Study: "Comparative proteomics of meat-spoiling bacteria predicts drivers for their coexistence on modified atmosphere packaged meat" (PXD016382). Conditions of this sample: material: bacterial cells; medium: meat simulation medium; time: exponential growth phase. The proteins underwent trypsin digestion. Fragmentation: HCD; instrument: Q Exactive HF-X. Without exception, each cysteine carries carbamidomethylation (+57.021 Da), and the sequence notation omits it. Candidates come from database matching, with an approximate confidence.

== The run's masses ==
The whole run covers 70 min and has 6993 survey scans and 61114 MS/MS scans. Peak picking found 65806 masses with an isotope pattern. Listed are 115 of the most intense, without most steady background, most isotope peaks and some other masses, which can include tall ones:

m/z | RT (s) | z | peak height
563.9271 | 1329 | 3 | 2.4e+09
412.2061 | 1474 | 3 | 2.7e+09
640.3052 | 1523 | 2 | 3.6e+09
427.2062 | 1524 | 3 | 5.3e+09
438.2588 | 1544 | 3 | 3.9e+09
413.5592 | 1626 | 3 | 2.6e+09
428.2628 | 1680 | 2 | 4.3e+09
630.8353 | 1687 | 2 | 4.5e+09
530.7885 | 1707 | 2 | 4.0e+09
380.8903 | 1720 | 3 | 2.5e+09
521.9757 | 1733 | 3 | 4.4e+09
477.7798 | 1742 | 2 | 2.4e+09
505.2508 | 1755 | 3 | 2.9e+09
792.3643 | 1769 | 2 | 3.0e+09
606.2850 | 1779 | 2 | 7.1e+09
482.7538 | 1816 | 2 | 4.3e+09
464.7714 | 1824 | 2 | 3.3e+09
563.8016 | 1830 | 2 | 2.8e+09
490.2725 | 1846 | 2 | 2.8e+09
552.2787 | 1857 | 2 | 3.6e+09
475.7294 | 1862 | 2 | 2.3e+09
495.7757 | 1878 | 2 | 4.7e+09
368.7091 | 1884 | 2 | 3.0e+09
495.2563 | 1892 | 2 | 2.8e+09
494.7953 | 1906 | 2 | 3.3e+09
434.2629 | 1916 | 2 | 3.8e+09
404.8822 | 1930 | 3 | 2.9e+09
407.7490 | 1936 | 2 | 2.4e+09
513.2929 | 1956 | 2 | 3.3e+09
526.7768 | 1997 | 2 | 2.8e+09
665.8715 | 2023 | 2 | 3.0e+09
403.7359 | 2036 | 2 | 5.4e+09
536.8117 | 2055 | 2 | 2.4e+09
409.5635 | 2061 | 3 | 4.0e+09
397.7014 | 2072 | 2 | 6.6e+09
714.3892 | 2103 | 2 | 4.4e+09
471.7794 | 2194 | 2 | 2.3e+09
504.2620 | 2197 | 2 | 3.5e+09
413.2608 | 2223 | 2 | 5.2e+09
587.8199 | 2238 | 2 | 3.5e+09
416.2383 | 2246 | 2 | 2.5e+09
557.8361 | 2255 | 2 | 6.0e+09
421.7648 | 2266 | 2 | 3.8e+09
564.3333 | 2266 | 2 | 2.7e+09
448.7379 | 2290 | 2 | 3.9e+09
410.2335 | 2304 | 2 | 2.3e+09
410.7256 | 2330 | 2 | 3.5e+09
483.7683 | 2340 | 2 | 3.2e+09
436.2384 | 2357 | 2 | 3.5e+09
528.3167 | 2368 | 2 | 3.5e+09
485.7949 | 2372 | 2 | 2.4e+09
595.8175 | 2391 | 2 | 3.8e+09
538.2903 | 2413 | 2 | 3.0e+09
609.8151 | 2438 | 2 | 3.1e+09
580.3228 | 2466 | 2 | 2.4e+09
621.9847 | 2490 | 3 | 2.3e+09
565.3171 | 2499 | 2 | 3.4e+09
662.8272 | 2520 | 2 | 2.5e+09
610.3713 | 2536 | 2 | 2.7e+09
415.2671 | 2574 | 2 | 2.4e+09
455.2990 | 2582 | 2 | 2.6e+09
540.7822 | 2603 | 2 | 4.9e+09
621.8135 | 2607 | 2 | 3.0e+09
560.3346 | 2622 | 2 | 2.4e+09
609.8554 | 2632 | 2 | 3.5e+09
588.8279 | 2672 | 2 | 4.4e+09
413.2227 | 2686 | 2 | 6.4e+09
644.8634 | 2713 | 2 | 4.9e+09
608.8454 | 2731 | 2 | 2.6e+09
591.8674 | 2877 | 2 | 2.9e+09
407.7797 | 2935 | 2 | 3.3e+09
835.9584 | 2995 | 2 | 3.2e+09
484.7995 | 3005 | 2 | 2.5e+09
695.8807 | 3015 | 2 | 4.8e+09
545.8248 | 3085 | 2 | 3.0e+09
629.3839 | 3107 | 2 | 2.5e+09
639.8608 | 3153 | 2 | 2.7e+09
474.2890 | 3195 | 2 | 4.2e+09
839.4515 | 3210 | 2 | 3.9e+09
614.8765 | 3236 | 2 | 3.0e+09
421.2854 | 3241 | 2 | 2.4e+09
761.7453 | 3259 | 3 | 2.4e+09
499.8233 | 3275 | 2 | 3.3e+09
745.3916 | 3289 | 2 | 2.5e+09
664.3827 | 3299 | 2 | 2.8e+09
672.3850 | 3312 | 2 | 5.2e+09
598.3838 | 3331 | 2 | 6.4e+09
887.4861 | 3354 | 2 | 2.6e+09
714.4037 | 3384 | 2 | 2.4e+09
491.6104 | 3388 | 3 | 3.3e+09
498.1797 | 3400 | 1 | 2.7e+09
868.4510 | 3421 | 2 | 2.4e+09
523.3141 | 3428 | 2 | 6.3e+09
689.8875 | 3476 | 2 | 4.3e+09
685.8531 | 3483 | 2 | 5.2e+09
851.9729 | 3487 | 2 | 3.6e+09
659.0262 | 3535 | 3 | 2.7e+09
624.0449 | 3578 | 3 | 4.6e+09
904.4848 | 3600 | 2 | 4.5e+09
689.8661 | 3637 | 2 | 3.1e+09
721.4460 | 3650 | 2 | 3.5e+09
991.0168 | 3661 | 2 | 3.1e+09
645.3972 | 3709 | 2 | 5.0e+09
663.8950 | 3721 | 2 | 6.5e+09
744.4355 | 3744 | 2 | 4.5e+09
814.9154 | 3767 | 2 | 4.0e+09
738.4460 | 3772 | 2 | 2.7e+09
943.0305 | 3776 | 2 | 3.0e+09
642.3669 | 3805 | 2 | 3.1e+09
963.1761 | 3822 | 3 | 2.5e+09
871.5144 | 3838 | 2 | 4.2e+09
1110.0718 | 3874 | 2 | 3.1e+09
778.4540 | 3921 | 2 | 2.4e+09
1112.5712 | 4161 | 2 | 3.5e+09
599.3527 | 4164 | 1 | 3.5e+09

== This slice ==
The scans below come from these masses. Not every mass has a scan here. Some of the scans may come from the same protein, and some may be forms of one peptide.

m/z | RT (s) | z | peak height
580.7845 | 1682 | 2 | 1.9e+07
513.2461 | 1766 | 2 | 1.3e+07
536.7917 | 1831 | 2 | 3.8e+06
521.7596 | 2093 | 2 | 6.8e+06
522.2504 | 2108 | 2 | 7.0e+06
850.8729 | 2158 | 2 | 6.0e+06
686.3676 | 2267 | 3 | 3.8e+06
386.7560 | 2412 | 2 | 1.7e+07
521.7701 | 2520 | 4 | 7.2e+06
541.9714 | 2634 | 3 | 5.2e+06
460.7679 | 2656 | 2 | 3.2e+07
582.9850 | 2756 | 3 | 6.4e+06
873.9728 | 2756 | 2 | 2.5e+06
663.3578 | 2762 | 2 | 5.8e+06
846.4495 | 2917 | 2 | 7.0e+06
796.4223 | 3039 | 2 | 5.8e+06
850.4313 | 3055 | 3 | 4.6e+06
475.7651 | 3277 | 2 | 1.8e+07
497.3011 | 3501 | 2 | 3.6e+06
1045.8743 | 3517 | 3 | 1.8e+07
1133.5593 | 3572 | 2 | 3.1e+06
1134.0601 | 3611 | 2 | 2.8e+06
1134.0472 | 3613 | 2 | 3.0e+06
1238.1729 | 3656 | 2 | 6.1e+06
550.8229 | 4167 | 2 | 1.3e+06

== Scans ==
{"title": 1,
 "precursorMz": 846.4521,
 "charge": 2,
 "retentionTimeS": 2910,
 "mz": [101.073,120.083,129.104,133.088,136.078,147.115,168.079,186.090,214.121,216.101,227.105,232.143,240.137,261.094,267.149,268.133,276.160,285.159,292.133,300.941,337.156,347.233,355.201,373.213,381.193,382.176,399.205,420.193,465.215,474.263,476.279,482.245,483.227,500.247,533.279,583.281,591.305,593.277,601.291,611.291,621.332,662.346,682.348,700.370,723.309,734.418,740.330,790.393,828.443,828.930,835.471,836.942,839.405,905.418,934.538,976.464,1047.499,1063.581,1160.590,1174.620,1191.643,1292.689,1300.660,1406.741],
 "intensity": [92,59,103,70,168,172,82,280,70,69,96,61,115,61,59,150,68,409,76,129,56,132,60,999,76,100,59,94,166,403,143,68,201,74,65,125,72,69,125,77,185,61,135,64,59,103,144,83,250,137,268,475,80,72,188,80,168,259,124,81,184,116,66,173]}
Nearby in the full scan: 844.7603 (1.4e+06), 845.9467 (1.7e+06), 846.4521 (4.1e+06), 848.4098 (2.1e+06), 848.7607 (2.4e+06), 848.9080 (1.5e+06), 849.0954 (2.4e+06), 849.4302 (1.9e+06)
Hits:
1) QGVNTQEVTLFTPEK isolated at M+1	very high, 99%
Protein: ABC transporter permease (CKN69_01445, A0A7Z8G6W0)
Matched peaks:
ion	m/z
y1 +K	147.115
y2 +E	276.160
y3 +P	373.213
y4 +T	474.263
y5 +F	621.332
y6 +L	734.418
y7 +T	835.471
y8 +V	934.538
y9 +E	1063.581
y10 +Q	1191.643
y11 +T	1292.689
y12 +N	1406.741
b2 +QG	186.090
b3 +V	285.159
b4 +N	399.205
y1-H2O	129.104
y3-H2O	355.201
y10-NH3	1174.620
b2-H2O	168.079
b3-H2O	267.149
b3-NH3	268.133
b4-H2O	381.193
b4-NH3	382.176
b5-H2O	482.245
b5-NH3	483.227
b6-NH3	611.291
b7-NH3	740.330
b8-NH3	839.405
a1	101.073
parent-H2O++	836.942
int(VN)	214.121
int(NT)	216.101
int(PE)	227.105
imm F	120.083

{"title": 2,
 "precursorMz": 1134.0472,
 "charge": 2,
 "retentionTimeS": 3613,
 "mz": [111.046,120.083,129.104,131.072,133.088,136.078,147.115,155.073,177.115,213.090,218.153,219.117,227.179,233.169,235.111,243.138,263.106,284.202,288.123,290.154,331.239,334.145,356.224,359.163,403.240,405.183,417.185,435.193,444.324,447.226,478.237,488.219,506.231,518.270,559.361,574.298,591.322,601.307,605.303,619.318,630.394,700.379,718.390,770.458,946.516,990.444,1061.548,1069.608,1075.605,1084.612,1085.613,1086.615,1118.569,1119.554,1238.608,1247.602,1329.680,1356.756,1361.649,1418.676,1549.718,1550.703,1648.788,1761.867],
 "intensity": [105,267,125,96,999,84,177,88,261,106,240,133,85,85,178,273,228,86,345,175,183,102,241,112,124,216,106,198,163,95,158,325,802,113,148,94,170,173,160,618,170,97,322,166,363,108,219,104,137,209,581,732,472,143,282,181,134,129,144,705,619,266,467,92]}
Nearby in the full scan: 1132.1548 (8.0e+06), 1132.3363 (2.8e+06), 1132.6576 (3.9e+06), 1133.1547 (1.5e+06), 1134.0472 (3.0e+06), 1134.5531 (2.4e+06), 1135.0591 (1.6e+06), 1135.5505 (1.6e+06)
Hits:
1) TDAFAIVMGNEGN[+0.9840]GMQADLLAK	very high, 99%
Protein: RNA methyltransferase (MX635_11890, A0A4R9CGU8)
Matched peaks:
ion	m/z
y1 +K	147.115
y2 +A	218.153
y3 +L	331.239
y4 +L	444.324
y6 +AD	630.394
y9 +GMQ	946.516
y10 +N[+0.9840]	1061.548
y11 +G	1118.569
y12 +E	1247.602
y13 +N	1361.649
y14 +G	1418.676
y15 +M	1549.718
y16 +V	1648.788
y17 +I	1761.867
b3 +TDA	288.123
b4 +F	435.193
b5 +A	506.231
b6 +I	619.318
b7 +V	718.390
y1-H2O	129.104
b4-H2O	417.185
b5-H2O	488.219
b6-H2O	601.307
b7-H2O	700.379
a5	478.237
a6	591.322
int(AF)	219.117
int(LL)	227.179
int(AIV)	284.202
int(AFA)	290.154
int(DAF)	334.145
int(AFAI)	403.240
int(DAFA)	405.183
imm F	120.083

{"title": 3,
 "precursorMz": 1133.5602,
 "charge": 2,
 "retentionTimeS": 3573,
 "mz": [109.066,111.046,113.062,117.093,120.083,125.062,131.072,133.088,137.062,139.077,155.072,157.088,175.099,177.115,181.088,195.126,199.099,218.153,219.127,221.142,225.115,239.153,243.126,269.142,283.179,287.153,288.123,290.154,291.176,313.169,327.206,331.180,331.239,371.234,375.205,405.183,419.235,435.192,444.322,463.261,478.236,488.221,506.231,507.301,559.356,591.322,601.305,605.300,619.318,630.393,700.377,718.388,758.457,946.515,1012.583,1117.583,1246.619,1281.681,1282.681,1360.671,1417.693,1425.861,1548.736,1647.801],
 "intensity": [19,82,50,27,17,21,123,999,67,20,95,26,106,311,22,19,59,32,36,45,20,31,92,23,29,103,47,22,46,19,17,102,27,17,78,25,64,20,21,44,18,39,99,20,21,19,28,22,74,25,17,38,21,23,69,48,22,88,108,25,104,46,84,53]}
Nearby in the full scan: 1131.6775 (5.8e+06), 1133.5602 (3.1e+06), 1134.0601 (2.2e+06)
Compared with scan 2, this peptide measures about 0.97 Da lighter. Recurring here: that scan's b5, b6, b7, y2, y3, y4, y6 and y9. Moved by the same mass: scan 2's y11 to 1117.583, y12 to 1246.619, y13 to 1360.671, y14 to 1417.693, y15 to 1548.736.
Hits:
1) TDAFAIVMGNEGNGMQADLLAK	very high, 99%
Protein: RNA methyltransferase (MX635_11890, A0A4R9CGU8)
Matched peaks:
ion	m/z
y2 +AK	218.153
y3 +L	331.239
y4 +L	444.322
y5 +D	559.356
y6 +A	630.393
y7 +Q	758.457
y9 +GM	946.515
y11 +GN	1117.583
y12 +E	1246.619
y13 +N	1360.671
y14 +G	1417.693
y15 +M	1548.736
y16 +V	1647.801
b3 +TDA	288.123
b4 +F	435.192
b5 +A	506.231
b6 +I	619.318
b7 +V	718.388
b5-H2O	488.221
b6-H2O	601.305
b7-H2O	700.377
a5	478.236
a6	591.322
int(AFA)	290.154
int(DAFA)	405.183
imm F	120.083

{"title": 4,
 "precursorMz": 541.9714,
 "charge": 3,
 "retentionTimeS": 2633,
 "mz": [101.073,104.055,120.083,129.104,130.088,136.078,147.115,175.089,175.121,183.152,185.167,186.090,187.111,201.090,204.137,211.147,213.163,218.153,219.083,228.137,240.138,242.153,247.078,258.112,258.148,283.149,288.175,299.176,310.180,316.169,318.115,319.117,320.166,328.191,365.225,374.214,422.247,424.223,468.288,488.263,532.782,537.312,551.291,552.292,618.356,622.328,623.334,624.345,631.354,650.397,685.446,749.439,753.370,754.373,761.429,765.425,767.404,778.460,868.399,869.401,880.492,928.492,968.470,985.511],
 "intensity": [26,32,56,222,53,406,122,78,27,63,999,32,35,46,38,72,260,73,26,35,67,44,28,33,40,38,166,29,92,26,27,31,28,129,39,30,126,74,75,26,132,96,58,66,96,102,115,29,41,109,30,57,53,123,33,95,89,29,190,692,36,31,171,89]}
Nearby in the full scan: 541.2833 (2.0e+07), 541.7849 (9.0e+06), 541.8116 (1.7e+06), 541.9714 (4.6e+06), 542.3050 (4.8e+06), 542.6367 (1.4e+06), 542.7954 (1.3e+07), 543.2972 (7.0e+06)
Hits:
1) KEPLYNTQLLNYK	very high, 99%
Protein: ABC transporter permease (CKN69_01445, A0A7Z8G6W0)
Matched peaks:
ion	m/z
y1 +K	147.115
y2 +Y	310.180
y3 +N	424.223
y4 +L	537.312
y5 +L	650.397
y6 +Q	778.460
b2 +KE	258.148
b4 +PL	468.288
b5 +Y	631.354
y1-H2O	129.104
y1-NH3	130.088
y6-NH3	761.429
b2-H2O	240.138
imm Q	101.073
imm Y	136.078
Probably mixed in: IVDMAEGFAK [z=2] - b2 213.163, y2 218.153, b3 328.191, y3 365.225, y4 422.247, y5 551.291, y6 622.328, y7 753.370, y8 868.399

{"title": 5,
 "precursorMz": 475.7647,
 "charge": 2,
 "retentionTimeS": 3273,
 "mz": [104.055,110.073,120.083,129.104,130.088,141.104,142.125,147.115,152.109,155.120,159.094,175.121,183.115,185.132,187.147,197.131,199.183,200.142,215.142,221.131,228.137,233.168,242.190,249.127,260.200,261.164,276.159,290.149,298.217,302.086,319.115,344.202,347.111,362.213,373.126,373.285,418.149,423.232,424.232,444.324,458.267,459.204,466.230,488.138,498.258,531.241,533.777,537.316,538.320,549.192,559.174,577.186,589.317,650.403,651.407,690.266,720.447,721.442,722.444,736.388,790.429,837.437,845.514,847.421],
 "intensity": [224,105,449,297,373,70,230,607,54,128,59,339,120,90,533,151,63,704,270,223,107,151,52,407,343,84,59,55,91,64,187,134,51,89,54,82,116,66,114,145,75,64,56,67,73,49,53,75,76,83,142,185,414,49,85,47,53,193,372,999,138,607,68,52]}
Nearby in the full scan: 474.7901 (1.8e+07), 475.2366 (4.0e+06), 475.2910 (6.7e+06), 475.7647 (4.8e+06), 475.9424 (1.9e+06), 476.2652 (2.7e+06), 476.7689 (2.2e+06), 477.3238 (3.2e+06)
Hits:
1) ITFLWDR	very high, 98%
Protein: ABC transporter permease (CKN69_01445, A0A7Z8G6W0)
Matched peaks:
ion	m/z
y1 +R	175.121
y2 +D	290.149
y4 +LW	589.317
y5 +F	736.388
y6 +T	837.437
b2 +IT	215.142
b3 +F	362.213
y3-NH3	459.204
b2-H2O	197.131
b3-H2O	344.202
a2	187.147
imm F	120.083
imm W	159.094

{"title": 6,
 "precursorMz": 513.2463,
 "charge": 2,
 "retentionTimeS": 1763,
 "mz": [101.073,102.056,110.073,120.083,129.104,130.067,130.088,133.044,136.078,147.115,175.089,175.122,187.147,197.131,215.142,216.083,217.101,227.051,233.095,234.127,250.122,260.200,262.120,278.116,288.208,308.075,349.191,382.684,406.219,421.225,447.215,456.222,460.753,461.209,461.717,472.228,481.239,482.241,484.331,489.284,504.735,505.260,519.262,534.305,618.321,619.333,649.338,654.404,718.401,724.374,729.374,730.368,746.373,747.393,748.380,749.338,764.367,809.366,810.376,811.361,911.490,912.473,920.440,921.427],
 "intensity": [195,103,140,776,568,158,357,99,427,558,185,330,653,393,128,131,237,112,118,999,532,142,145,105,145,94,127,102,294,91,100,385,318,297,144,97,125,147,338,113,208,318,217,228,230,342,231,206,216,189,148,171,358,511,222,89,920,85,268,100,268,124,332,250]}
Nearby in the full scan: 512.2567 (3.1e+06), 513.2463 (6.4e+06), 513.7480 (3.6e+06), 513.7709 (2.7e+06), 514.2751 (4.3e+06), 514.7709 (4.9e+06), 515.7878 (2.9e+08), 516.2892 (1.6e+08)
Hits: not identified

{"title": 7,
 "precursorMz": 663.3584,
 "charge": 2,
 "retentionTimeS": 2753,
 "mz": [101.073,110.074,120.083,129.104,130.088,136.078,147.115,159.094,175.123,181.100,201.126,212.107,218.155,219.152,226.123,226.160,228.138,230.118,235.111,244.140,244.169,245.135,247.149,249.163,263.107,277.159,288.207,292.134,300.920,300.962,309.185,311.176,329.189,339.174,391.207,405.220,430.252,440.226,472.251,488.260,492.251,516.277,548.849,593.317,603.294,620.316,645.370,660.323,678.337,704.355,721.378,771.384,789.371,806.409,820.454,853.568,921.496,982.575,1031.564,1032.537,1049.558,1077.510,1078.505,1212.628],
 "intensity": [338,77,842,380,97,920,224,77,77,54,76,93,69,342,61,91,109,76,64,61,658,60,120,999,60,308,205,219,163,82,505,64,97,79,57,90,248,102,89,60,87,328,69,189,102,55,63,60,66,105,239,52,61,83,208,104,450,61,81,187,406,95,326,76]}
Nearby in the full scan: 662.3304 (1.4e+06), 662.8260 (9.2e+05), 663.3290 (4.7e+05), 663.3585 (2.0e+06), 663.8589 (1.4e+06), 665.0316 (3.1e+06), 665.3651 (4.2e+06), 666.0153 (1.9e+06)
Hits:
1) LYQTVQYWPK	very high, 99%
Protein: S-adenosyl-l-methionine hydroxide adenosyltransferase family protein (MX635_01130, A0AAW8R5H7)
Matched peaks:
ion	m/z
y1 +K	147.115
y2 +P	244.169
y3 +W	430.252
y4 +Y	593.317
y5 +Q	721.378
y6 +V	820.454
y7 +T	921.496
y8 +Q	1049.558
y9 +Y	1212.628
b2 +LY	277.159
b3 +Q	405.220
y1-H2O	129.104
y1-NH3	130.088
y2-H2O	226.160
y5-NH3	704.355
y8-NH3	1032.537
y8-H2O++	516.277
b4-H2O	488.260
a2	249.163
int(TV)	201.126
int(QT-H2O)	212.107
int(VQ)	228.138
int(QT)	230.118
int(YQ)	292.134
int(QTV-H2O)	311.176
int(QTV)	329.189
int(VQY)	391.207
int(YQTV)	492.251
imm Q	101.073
imm Y	136.078
imm W	159.094

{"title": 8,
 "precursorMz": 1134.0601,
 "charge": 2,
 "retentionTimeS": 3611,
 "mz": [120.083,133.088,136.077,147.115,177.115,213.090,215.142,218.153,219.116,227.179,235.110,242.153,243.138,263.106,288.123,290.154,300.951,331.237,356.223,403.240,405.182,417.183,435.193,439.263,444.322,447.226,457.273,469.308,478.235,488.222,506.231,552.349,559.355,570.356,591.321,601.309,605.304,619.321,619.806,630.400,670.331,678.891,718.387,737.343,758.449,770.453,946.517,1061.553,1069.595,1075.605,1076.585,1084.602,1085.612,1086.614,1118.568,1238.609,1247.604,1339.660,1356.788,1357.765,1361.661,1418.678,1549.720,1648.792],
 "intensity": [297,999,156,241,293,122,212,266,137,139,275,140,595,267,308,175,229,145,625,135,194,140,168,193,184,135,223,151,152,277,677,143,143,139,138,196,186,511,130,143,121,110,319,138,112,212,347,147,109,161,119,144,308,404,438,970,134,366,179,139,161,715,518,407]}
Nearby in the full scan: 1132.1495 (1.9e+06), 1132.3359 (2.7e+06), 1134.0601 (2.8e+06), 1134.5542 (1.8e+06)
The same precursor as scan 2 and at about the same time. Shared peaks include scan 2's y9, y10, y11, y12, y13, y14, y15 and y16.
Hits:
1) TDAFAIVMGNEGN[+0.9840]GMQADLLAK	very high, 98%
Protein: RNA methyltransferase (MX635_11890, A0A4R9CGU8)
Matched peaks:
ion	m/z
y1 +K	147.115
y2 +A	218.153
y3 +L	331.237
y4 +L	444.322
y5 +D	559.355
y7 +QA	758.449
y9 +GM	946.517
y10 +N[+0.9840]	1061.553
y11 +G	1118.568
y12 +E	1247.604
y13 +N	1361.661
y14 +G	1418.678
y15 +M	1549.720
y16 +V	1648.792
b3 +TDA	288.123
b4 +F	435.193
b5 +A	506.231
b6 +I	619.321
b7 +V	718.387
b4-H2O	417.183
b5-H2O	488.222
b6-H2O	601.309
a5	478.235
a6	591.321
int(AF)	219.116
int(LL)	227.179
int(AFA)	290.154
int(AFAI)	403.240
int(DAFA)	405.182
imm F	120.083

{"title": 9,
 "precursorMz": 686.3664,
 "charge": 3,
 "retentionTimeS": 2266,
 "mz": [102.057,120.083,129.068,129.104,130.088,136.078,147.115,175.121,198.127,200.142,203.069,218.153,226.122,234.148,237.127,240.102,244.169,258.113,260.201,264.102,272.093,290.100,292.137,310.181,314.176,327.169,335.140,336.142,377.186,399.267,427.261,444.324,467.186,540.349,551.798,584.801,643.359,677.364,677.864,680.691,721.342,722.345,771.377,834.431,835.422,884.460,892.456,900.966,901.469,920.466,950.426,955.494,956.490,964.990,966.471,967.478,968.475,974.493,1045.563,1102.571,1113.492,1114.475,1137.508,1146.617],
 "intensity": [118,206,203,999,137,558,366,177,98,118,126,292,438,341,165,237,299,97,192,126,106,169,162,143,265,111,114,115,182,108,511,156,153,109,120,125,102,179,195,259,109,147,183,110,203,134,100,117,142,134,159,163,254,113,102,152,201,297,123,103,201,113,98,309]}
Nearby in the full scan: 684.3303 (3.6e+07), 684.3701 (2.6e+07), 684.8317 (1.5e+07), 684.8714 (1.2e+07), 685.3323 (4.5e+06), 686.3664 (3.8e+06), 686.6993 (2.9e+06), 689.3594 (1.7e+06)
Hits:
1) KQQGEAEIAKGEQELAEAK	high, 90%
Protein: ABC transporter permease (CKN69_01445, A0A7Z8G6W0)
Matched peaks:
ion	m/z
y1 +K	147.115
y2 +A	218.153
y9	974.493
y10++ +K	551.798
y17++	900.966
y18++ +Q	964.990
b7	771.377
b8 +I	884.460
b9 +A	955.494
b17++	920.466
y1-H2O	129.104
y1-NH3	130.088
y2-H2O	200.142
y9-H2O	956.490
y17-NH3++	892.456
b2-H2O++	120.083
b7-H2O++	377.186
parent-NH3+++	680.691
int(GEA-H2O)	240.102
int(GEA)	258.113
int(AEI)	314.176
imm E	102.057
y17++ M+1	901.469

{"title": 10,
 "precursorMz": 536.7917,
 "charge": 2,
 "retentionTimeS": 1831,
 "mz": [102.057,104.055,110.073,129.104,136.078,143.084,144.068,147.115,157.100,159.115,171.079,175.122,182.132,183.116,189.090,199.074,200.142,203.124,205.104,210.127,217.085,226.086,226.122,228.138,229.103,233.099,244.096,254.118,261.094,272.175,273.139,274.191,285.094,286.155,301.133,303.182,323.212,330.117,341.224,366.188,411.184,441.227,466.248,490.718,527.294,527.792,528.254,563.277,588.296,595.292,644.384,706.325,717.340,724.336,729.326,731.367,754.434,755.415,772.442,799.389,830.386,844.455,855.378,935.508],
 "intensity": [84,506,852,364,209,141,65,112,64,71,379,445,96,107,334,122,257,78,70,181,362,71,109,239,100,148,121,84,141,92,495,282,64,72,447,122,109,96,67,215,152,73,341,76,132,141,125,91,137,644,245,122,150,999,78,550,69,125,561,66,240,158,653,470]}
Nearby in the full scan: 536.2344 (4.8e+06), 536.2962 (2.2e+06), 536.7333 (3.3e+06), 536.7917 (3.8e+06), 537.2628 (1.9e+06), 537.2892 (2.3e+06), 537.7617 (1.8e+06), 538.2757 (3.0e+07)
Hits:
1) HYQGLAEVR	high, 90%
Protein: S-adenosyl-l-methionine hydroxide adenosyltransferase family protein (MX635_01130, A0AAW8R5H7)
Matched peaks:
ion	m/z
y1 +R	175.122
y2 +V	274.191
y6	644.384
y7 +Q	772.442
y8 +Y	935.508
b2 +HY	301.133
b7	799.389
y7-H2O	754.434
y7-NH3	755.415
b3-H2O	411.184
a2	273.139
imm E	102.057
imm H	110.073
imm Y	136.078
Probably mixed in: QVIPATGEEK [z=2] - y1 147.115, b2 228.138, b3 341.224, y5 563.277, y7 731.367, y8 844.455

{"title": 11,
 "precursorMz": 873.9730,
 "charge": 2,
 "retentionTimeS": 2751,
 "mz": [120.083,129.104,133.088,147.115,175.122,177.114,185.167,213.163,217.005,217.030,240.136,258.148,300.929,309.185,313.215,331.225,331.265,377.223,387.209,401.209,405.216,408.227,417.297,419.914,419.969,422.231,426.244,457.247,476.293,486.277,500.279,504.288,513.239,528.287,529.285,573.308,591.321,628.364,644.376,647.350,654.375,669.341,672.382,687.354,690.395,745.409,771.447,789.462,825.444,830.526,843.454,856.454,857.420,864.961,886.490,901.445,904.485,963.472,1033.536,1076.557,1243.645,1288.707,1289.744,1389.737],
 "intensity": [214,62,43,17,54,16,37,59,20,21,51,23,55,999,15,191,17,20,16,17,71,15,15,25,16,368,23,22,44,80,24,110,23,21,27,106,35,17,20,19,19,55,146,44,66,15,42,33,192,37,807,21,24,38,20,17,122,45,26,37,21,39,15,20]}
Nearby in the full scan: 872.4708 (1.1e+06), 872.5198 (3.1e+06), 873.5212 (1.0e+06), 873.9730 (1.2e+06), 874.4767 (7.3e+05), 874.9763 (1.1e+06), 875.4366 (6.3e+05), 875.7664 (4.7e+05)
Hits:
1) GTVFVSVVDPGVGSDRR	very high, 99%
Protein: S-adenosyl-l-methionine hydroxide adenosyltransferase family protein (MX635_01130, A0AAW8R5H7)
Matched peaks:
ion	m/z
y1 +R	175.122
y2 +R	331.225
y8	843.454
y8++	422.231
y10++ +VD	529.285
y12 +SV	1243.645
b3 +GTV	258.148
b4 +F	405.216
b5 +V	504.288
b6 +S	591.321
b7 +V	690.395
b8 +V	789.462
b9 +D	904.485
y2-H2O	313.215
y8-H2O	825.444
b3-H2O	240.136
b4-H2O	387.209
b5-H2O	486.277
b6-H2O	573.308
b7-H2O	672.382
b8-H2O	771.447
a4	377.223
a5	476.293
parent-H2O++	864.961
int(SVVD)	401.209
int(PGVGSD)	513.239
imm F	120.083

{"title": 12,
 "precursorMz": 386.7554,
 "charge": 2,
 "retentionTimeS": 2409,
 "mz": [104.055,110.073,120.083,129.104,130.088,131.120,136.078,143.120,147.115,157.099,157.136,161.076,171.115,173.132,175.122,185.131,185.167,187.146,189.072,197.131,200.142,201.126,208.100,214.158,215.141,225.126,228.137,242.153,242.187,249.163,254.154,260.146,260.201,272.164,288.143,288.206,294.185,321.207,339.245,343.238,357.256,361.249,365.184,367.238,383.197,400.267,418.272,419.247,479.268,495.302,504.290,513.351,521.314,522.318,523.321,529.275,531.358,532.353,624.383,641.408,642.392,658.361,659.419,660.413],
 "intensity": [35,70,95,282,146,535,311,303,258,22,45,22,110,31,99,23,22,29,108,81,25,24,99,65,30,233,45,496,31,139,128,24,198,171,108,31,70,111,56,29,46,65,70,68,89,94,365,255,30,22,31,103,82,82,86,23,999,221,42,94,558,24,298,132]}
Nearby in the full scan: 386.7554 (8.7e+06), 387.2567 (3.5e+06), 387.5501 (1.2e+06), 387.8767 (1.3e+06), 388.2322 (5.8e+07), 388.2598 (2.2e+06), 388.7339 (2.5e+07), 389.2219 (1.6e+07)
Hits:
1) LQIGTLK	very high, 99%
Protein: ABC transporter permease (CKN69_01445, A0A7Z8G6W0)
Matched peaks:
ion	m/z
y1 +K	147.115
y2 +L	260.201
y3 +T	361.249
y4 +G	418.272
y5 +I	531.358
y6 +Q	659.419
b2 +LQ	242.153
y1-H2O	129.104
y1-NH3	130.088
y2-H2O	242.187
y3-H2O	343.238
y4-NH3++	201.126
y5-H2O	513.351
y6-H2O	641.408
y6-NH3	642.392
y6-H2O++	321.207
b2-NH3	225.126
b5-H2O	495.302
a2	214.158
int(IG-CO)	143.120
int(IG)	171.115
int(TL-CO)	187.146
int(TL-H2O)	197.131
int(TL)	215.141
int(IGT-H2O)	254.154
int(IGT)	272.164

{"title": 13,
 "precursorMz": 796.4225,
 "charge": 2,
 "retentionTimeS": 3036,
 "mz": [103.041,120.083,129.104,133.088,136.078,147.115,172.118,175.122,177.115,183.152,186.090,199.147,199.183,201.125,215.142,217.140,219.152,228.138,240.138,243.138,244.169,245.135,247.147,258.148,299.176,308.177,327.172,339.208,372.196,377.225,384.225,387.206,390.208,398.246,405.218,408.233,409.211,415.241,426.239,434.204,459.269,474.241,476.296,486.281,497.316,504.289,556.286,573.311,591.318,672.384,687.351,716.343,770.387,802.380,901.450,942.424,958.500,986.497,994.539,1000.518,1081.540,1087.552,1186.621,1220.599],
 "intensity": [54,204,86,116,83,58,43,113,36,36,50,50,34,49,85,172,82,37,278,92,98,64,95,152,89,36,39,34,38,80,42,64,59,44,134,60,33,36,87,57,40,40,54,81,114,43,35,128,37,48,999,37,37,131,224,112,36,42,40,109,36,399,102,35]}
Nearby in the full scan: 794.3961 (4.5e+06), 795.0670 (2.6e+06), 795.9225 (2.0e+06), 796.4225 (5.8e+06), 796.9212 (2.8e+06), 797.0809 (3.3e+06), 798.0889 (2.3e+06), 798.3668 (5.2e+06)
Hits:
1) GTVFVSVVDPGVGSDR isolated at M+1	very high, 99%
Protein: S-adenosyl-l-methionine hydroxide adenosyltransferase family protein (MX635_01130, A0AAW8R5H7)
Matched peaks:
ion	m/z
y1 +R	175.122
y4 +GSD	434.204
y7 +PGV	687.351
y8 +D	802.380
y9 +V	901.450
y10 +V	1000.518
y11 +S	1087.552
y12 +V	1186.621
b3 +GTV	258.148
b4 +F	405.218
b5 +V	504.289
b6 +S	591.318
b3-H2O	240.138
b4-H2O	387.206
b5-H2O	486.281
b6-H2O	573.311
b7-H2O	672.384
a4	377.225
a5	476.296
int(VV)	199.147
int(TV)	201.125
int(VF-CO)	219.152
int(VF)	247.147
imm F	120.083

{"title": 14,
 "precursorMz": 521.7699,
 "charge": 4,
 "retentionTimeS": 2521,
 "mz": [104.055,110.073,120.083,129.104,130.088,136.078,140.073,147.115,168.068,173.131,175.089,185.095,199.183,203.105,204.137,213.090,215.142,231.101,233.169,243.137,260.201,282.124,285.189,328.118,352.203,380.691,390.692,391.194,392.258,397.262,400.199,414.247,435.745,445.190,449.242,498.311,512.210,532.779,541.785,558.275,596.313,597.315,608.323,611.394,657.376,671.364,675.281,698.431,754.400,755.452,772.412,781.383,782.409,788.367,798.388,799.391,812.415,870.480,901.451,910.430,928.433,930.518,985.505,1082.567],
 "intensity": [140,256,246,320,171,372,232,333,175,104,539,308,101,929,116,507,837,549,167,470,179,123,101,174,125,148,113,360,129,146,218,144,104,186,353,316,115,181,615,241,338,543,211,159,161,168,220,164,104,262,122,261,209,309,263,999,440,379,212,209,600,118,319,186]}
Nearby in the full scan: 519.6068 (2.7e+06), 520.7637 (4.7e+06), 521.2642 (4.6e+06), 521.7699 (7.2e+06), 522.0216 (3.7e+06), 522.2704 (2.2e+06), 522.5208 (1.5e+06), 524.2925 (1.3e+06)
Hits:
1) TESGHYIITPDN[+0.9840]GSLTHIK	very high, 99%
Protein: S-adenosyl-l-methionine hydroxide adenosyltransferase family protein (MX635_01130, A0AAW8R5H7)
Matched peaks:
ion	m/z
y1 +K	147.115
y2 +I	260.201
y3 +H	397.262
y4 +T	498.311
y5 +L	611.394
y6 +S	698.431
y7 +G	755.452
y8 +N[+0.9840]	870.480
y8++	435.745
y9 +D	985.505
y10 +P	1082.567
y10++	541.785
b2 +TE	231.101
b5 +SGH	512.210
b6 +Y	675.281
b7 +I	788.367
b8 +I	901.451
y1-H2O	129.104
y1-NH3	130.088
y10-H2O++	532.779
b2-H2O	213.090
a2	203.105
int(SGH)	282.124
int(PDN[+0.9840])	328.118
int(LTH)	352.203
int(SGHY)	445.190
imm H	110.073
imm Y	136.078

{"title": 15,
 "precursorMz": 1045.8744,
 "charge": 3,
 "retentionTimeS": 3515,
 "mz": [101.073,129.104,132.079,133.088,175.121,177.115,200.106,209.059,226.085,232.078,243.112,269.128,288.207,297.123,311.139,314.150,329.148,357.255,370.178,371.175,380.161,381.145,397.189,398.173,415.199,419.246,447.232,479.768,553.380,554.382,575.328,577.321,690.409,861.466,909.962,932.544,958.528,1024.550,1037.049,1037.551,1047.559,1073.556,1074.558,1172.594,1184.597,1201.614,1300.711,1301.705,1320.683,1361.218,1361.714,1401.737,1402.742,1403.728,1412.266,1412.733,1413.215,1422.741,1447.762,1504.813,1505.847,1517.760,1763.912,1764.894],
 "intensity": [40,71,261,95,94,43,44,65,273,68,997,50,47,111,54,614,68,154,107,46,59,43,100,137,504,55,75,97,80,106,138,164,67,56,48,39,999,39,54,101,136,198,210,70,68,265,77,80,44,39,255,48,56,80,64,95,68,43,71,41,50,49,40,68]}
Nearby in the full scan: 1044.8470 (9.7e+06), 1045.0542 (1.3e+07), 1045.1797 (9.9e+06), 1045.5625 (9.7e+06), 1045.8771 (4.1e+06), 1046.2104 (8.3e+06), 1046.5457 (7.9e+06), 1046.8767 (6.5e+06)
Hits:
1) NQATPTFTKPFLCLDTVQDPGNLGTMIR	high, 90%
Protein: RNA methyltransferase (MX635_11890, A0A4R9CGU8)
Matched peaks:
ion	m/z
y1 +R	175.121
y2 +I	288.207
y3 +M	419.246
y5 +GT	577.321
y6 +L	690.409
y8 +GN	861.466
y9 +P	958.528
y9++	479.768
y10 +D	1073.556
y11 +Q	1201.614
y13 +TV	1401.737
y24++	1361.218
b2 +NQ	243.112
b3 +A	314.150
b4 +T	415.199
y11-NH3	1184.597
b2-NH3	226.085
b3-NH3	297.123
b4-H2O	397.189
b4-NH3	398.173
int(QA)	200.106
int(PGN)	269.128
int(TPTF)	447.232
int(PTFTK)	575.328
imm Q	101.073
y10 M+1	1074.558
y13 M+1	1402.742

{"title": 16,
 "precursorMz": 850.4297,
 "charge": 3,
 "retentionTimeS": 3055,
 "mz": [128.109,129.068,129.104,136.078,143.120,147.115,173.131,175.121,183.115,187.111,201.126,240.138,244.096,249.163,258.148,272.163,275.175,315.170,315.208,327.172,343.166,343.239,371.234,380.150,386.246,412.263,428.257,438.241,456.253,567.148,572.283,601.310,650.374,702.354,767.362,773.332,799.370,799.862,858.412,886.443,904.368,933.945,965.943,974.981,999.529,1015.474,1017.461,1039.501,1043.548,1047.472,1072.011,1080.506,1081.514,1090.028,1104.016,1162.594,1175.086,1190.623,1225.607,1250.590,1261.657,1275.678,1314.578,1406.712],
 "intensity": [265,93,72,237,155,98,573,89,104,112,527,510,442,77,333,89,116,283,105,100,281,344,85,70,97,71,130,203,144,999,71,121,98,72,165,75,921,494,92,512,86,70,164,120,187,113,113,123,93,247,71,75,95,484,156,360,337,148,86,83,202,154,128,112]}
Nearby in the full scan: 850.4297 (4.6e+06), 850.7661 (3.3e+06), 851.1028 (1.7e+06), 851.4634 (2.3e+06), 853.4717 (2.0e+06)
Hits:
1) VTGITENYAGHMIYISPTYYQK	very high, 99%
Protein: ABC transporter permease (CKN69_01445, A0A7Z8G6W0)
Matched peaks:
ion	m/z
y1 +K	147.115
y2 +Q	275.175
y3 +Y	438.241
y4 +Y	601.310
y5 +T	702.354
y7 +SP	886.443
y8 +I	999.529
y9 +Y	1162.594
y10 +I	1275.678
y11 +M	1406.712
y17++	1039.501
y18++ +T	1090.028
y20++ +GI	1175.086
y21++ +T	1225.607
b2 +VT	201.126
b3 +G	258.148
b4 +I	371.234
b11++	572.283
y1-H2O	129.104
y5-NH3++	343.166
y18-NH3++	1081.514
b2-H2O	183.115
b3-H2O	240.138
b14-NH3++	767.362
a2	173.131
a4	343.239
int(AG)	129.068
int(EN)	244.096
int(TGI)	272.163
imm Y	136.078

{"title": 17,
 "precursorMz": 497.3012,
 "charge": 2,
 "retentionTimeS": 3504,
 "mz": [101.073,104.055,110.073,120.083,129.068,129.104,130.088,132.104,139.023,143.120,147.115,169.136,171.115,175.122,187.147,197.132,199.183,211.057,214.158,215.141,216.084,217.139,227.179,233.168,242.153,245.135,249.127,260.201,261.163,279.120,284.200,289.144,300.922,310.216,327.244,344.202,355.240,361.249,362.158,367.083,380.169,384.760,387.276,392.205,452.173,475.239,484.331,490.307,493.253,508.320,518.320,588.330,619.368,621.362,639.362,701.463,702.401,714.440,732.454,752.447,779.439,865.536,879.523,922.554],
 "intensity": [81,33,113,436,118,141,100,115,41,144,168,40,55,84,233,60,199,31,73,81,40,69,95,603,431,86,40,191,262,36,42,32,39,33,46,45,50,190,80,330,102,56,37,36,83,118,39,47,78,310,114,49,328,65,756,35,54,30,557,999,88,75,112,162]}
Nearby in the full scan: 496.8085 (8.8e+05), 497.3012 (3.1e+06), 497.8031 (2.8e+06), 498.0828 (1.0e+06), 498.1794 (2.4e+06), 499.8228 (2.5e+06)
Hits:
1) AGILMFTLK	very high, 99%
Protein: RNA methyltransferase (MX635_11890, A0A4R9CGU8)
Matched peaks:
ion	m/z
y1 +K	147.115
y2 +L	260.201
y3 +T	361.249
y4 +F	508.320
y5 +M	639.362
y6 +L	752.447
y7 +I	865.536
y8 +G	922.554
b2 +AG	129.068
b3 +I	242.153
b4 +L	355.240
y1-H2O	129.104
y1-NH3	130.088
y4-H2O	490.307
a2	101.073
a3	214.158
a4	327.244
int(GI-CO)	143.120
int(GI)	171.115
int(TL-CO)	187.147
int(TL-H2O)	197.132
int(IL-CO)	199.183
int(TL)	215.141
int(LM-CO)	217.139
int(IL)	227.179
int(LM)	245.135
int(FT)	249.127
int(MF)	279.120
int(GIL)	284.200
int(MFT-H2O)	362.158
int(MFT)	380.169
int(LMF)	392.205
int(LMFT)	493.253
imm M	104.055
imm F	120.083

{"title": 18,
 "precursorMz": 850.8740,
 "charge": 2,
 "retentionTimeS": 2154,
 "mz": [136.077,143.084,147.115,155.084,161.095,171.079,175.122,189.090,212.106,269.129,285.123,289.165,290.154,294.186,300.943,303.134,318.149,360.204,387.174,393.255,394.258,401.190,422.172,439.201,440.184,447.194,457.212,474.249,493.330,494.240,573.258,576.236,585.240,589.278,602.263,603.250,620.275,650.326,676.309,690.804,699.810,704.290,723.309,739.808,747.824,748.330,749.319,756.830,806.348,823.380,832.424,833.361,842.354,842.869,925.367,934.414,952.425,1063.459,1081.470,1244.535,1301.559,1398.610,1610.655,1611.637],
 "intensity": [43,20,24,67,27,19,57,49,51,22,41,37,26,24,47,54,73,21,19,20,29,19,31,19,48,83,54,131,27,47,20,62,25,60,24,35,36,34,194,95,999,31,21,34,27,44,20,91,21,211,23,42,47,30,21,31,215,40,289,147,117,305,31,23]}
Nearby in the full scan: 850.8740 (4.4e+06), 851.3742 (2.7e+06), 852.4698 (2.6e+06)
Hits:
1) TSNPGYEEFSDNANR	very high, 99%
Protein: ABC transporter permease (CKN69_01445, A0A7Z8G6W0)
Matched peaks:
ion	m/z
y1 +R	175.122
y2 +N	289.165
y3 +A	360.204
y4 +N	474.249
y5 +D	589.278
y6 +S	676.309
y7 +F	823.380
y8 +E	952.425
y9 +E	1081.470
y10 +Y	1244.535
y11 +G	1301.559
y12 +P	1398.610
y12++	699.810
y13++ +N	756.830
b2 +TS	189.090
b3 +N	303.134
b5 +PG	457.212
b6 +Y	620.275
b7 +E	749.319
y7-NH3	806.348
y8-H2O	934.414
y9-H2O	1063.459
y12-H2O++	690.804
y13-H2O++	747.824
b2-H2O	171.079
b3-H2O	285.123
b5-H2O	439.201
b5-NH3	440.184
b6-H2O	602.263
b6-NH3	603.250
a2	161.095
parent-NH3++	842.354
int(PG)	155.084
int(NP)	212.106
int(NPG)	269.129
int(PGY)	318.149
int(PGYE)	447.194
int(PGYEE)	576.236
int(PGYEEF)	723.309
imm Y	136.077
y13-H2O++ M+1	748.330

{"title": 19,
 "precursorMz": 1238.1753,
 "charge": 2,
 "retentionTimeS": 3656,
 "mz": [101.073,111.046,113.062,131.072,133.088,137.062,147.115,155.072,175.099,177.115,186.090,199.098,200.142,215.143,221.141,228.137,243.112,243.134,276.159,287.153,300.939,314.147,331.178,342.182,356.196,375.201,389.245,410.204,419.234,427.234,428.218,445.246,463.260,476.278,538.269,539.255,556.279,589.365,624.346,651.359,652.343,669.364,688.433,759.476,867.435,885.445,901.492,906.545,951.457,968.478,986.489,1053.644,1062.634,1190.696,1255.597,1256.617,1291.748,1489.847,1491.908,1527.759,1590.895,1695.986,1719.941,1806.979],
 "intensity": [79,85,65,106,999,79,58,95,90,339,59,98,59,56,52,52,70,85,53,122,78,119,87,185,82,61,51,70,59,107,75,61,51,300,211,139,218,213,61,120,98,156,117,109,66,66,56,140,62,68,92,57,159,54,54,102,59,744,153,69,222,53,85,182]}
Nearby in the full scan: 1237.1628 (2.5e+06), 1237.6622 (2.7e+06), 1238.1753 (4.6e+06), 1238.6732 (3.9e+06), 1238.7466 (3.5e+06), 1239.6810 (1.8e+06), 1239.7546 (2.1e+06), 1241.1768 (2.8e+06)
Hits:
1) EIANQLSETPTTQGVFAVISLEK	very high, 99%
Protein: RNA methyltransferase (MX635_11890, A0A4R9CGU8)
Matched peaks:
ion	m/z
y1 +K	147.115
y2 +E	276.159
y3 +L	389.245
y4 +S	476.278
y5 +I	589.365
y6 +V	688.433
y7 +A	759.476
y8 +F	906.545
y10 +GV	1062.634
y11 +Q	1190.696
y12 +T	1291.748
y14 +PT	1489.847
y15 +T	1590.895
y16 +E	1719.941
y17 +S	1806.979
b2 +EI	243.134
b4 +AN	428.218
b5 +Q	556.279
b6 +L	669.364
b8 +SE	885.445
b9 +T	986.489
b4-H2O	410.204
b5-H2O	538.269
b5-NH3	539.255
b6-H2O	651.359
b6-NH3	652.343
b8-H2O	867.435
b9-H2O	968.478
a2	215.143
int(AN)	186.090
int(NQ)	243.112
int(NQL)	356.196
int(IANQ)	427.234
imm Q	101.073

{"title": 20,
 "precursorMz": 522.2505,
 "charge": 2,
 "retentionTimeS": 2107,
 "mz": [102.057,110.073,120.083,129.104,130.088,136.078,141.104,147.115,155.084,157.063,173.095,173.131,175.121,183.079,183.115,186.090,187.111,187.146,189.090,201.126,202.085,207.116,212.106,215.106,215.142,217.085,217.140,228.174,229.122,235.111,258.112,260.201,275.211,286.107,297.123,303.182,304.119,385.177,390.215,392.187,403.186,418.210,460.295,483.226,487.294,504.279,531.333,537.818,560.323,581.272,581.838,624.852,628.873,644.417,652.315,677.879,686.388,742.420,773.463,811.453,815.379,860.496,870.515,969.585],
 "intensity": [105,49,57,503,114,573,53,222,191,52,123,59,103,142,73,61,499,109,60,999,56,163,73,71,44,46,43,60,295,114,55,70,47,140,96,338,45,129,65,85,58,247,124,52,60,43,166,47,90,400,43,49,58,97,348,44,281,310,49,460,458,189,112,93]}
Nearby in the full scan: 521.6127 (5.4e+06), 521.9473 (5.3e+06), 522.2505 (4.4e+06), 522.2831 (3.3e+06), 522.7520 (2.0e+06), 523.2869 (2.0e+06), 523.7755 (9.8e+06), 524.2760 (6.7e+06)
Hits:
1) DIYAYN[+0.9840]GAR	very high, 99%
Protein: S-adenosyl-l-methionine hydroxide adenosyltransferase family protein (MX635_01130, A0AAW8R5H7)
Matched peaks:
ion	m/z
y1 +R	175.121
y3 +GA	303.182
y4 +N[+0.9840]	418.210
y5 +Y	581.272
y6 +A	652.315
y7 +Y	815.379
b2 +DI	229.122
b3 +Y	392.187
a2	201.126
imm Y	136.078

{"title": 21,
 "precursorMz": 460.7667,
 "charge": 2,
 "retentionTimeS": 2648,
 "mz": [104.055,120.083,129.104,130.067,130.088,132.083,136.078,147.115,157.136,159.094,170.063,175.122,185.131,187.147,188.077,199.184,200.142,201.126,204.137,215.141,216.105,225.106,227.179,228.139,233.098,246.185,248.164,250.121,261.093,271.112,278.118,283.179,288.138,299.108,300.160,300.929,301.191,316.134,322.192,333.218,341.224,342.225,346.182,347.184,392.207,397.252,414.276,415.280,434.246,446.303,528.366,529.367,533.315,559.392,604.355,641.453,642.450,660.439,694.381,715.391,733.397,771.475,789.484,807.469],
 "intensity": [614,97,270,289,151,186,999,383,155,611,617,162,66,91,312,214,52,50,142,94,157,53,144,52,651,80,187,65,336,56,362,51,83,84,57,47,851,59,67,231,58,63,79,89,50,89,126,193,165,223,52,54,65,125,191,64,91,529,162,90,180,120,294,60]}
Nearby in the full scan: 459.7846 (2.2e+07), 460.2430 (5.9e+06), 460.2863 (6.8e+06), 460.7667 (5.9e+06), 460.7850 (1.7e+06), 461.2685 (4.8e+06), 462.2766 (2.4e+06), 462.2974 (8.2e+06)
Hits:
1) METILSVK	very high, 99%
Protein: RNA methyltransferase (MX635_11890, A0A4R9CGU8)
Matched peaks:
ion	m/z
y1 +K	147.115
y2 +V	246.185
y3 +S	333.218
y4 +L	446.303
y5 +I	559.392
y6 +T	660.439
y7 +E	789.484
b2 +ME	261.093
y1-H2O	129.104
y1-NH3	130.088
y4-NH3++	215.141
y7-H2O	771.475
a2	233.098
imm M	104.055
Probably mixed in: WEAVWTK [z=2] - y2 248.164, b2 316.134, y3 434.246, y4 533.315, y5 604.355, y6 733.397

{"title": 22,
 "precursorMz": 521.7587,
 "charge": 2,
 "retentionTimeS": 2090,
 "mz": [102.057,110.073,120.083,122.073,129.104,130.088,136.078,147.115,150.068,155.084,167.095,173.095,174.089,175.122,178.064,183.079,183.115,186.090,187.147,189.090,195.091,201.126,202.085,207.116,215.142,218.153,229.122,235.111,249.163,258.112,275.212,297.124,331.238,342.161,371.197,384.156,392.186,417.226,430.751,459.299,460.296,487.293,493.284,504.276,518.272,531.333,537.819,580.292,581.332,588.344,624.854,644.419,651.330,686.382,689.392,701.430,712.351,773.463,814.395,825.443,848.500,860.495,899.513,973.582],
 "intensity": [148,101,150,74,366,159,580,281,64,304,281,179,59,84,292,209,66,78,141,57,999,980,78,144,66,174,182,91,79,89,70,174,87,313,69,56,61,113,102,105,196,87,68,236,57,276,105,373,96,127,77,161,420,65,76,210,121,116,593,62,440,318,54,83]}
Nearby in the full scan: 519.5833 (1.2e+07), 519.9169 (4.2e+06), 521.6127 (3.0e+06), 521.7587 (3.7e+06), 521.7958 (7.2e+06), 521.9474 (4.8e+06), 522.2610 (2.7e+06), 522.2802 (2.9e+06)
Against scan 20, the neutral mass is about 0.98 Da lighter. The peaks in common include that scan's b2, b3 and y1. Shifted by that mass: scan 20's y4 to 417.226, y5 to 580.292, y6 to 651.330, y7 to 814.395.
Hits:
1) DIYAYNGAR	very high, 99%
Protein: S-adenosyl-l-methionine hydroxide adenosyltransferase family protein (MX635_01130, A0AAW8R5H7)
Matched peaks:
ion	m/z
y1 +R	175.122
y4 +NGA	417.226
y5 +Y	580.292
y6 +A	651.330
y7 +Y	814.395
b2 +DI	229.122
b3 +Y	392.186
a2	201.126
imm Y	136.078
Probably mixed in: GHFIEGALAK [z=2] - y1 147.115, b2 195.091, y2 218.153, y3 331.238, b3 342.161, y5 459.299, y6 588.344, y7 701.430, b7 712.351, b8 825.443, y8 848.500

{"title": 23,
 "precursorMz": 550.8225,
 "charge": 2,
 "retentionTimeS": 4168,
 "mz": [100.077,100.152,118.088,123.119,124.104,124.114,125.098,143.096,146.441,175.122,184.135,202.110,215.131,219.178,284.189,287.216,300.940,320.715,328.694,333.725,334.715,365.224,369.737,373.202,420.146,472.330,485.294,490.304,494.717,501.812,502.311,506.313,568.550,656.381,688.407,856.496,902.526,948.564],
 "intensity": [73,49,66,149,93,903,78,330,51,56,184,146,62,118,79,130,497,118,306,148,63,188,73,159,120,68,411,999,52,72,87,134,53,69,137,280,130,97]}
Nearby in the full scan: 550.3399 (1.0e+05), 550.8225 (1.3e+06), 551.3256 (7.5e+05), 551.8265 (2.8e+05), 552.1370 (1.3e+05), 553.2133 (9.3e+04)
Hits: not identified

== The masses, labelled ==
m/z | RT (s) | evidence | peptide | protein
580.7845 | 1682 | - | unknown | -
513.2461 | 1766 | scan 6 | unknown | -
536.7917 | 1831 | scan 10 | HYQGLAEVR | S-adenosyl-l-methionine hydroxide adenosyltransferase family protein (A0AAW8R5H7)
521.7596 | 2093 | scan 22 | DIYAYNGAR | S-adenosyl-l-methionine hydroxide adenosyltransferase family protein (A0AAW8R5H7)
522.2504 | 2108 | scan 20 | DIYAYN[+0.9840]GAR | S-adenosyl-l-methionine hydroxide adenosyltransferase family protein (A0AAW8R5H7)
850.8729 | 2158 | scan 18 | TSNPGYEEFSDNANR | ABC transporter permease (A0A7Z8G6W0)
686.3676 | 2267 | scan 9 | KQQGEAEIAKGEQELAEAK | ABC transporter permease (A0A7Z8G6W0)
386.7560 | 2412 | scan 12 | LQIGTLK | ABC transporter permease (A0A7Z8G6W0)
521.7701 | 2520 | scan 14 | TESGHYIITPDN[+0.9840]GSLTHIK | S-adenosyl-l-methionine hydroxide adenosyltransferase family protein (A0AAW8R5H7)
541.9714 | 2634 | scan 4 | KEPLYNTQLLNYK | ABC transporter permease (A0A7Z8G6W0)
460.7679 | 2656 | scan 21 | METILSVK | RNA methyltransferase (A0A4R9CGU8)
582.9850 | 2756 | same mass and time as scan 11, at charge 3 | GTVFVSVVDPGVGSDRR | S-adenosyl-l-methionine hydroxide adenosyltransferase family protein (A0AAW8R5H7)
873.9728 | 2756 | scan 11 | GTVFVSVVDPGVGSDRR | S-adenosyl-l-methionine hydroxide adenosyltransferase family protein (A0AAW8R5H7)
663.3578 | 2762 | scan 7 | LYQTVQYWPK | S-adenosyl-l-methionine hydroxide adenosyltransferase family protein (A0AAW8R5H7)
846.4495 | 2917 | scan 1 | QGVNTQEVTLFTPEK isolated at M+1 | ABC transporter permease (A0A7Z8G6W0)
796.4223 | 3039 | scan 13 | GTVFVSVVDPGVGSDR isolated at M+1 | S-adenosyl-l-methionine hydroxide adenosyltransferase family protein (A0AAW8R5H7)
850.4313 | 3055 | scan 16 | VTGITENYAGHMIYISPTYYQK | ABC transporter permease (A0A7Z8G6W0)
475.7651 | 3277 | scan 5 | ITFLWDR | ABC transporter permease (A0A7Z8G6W0)
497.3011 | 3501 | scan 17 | AGILMFTLK | RNA methyltransferase (A0A4R9CGU8)
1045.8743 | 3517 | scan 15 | NQATPTFTKPFLCLDTVQDPGNLGTMIR | RNA methyltransferase (A0A4R9CGU8)
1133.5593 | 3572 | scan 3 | TDAFAIVMGNEGNGMQADLLAK | RNA methyltransferase (A0A4R9CGU8)
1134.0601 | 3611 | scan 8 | TDAFAIVMGNEGN[+0.9840]GMQADLLAK | RNA methyltransferase (A0A4R9CGU8)
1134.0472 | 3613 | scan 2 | TDAFAIVMGNEGN[+0.9840]GMQADLLAK | RNA methyltransferase (A0A4R9CGU8)
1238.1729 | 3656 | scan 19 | EIANQLSETPTTQGVFAVISLEK | RNA methyltransferase (A0A4R9CGU8)
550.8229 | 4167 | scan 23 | unknown | -

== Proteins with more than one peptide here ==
- Scans 1, 4, 5, 9, 12, 16 and 18: 7 peptides of ABC transporter permease (CKN69_01445, A0A7Z8G6W0). These scans cover residues 517-535, 552-566, 599-605, 714-720, 821-835, 893-914 and 918-930 of its 1101 residues.
- Scans 2, 3, 8, 15, 17, 19 and 21: 5 peptides of RNA methyltransferase (MX635_11890, A0A4R9CGU8). These scans cover residues 1-8, 75-125, 199-220 and 242-250 of its 251 residues.
- Scans 7, 10, 11, 13, 14, 20 and 22: 6 peptides of S-adenosyl-l-methionine hydroxide adenosyltransferase family protein (MX635_01130, A0AAW8R5H7). These scans cover residues 53-79, 85-112 and 134-142 of its 285 residues.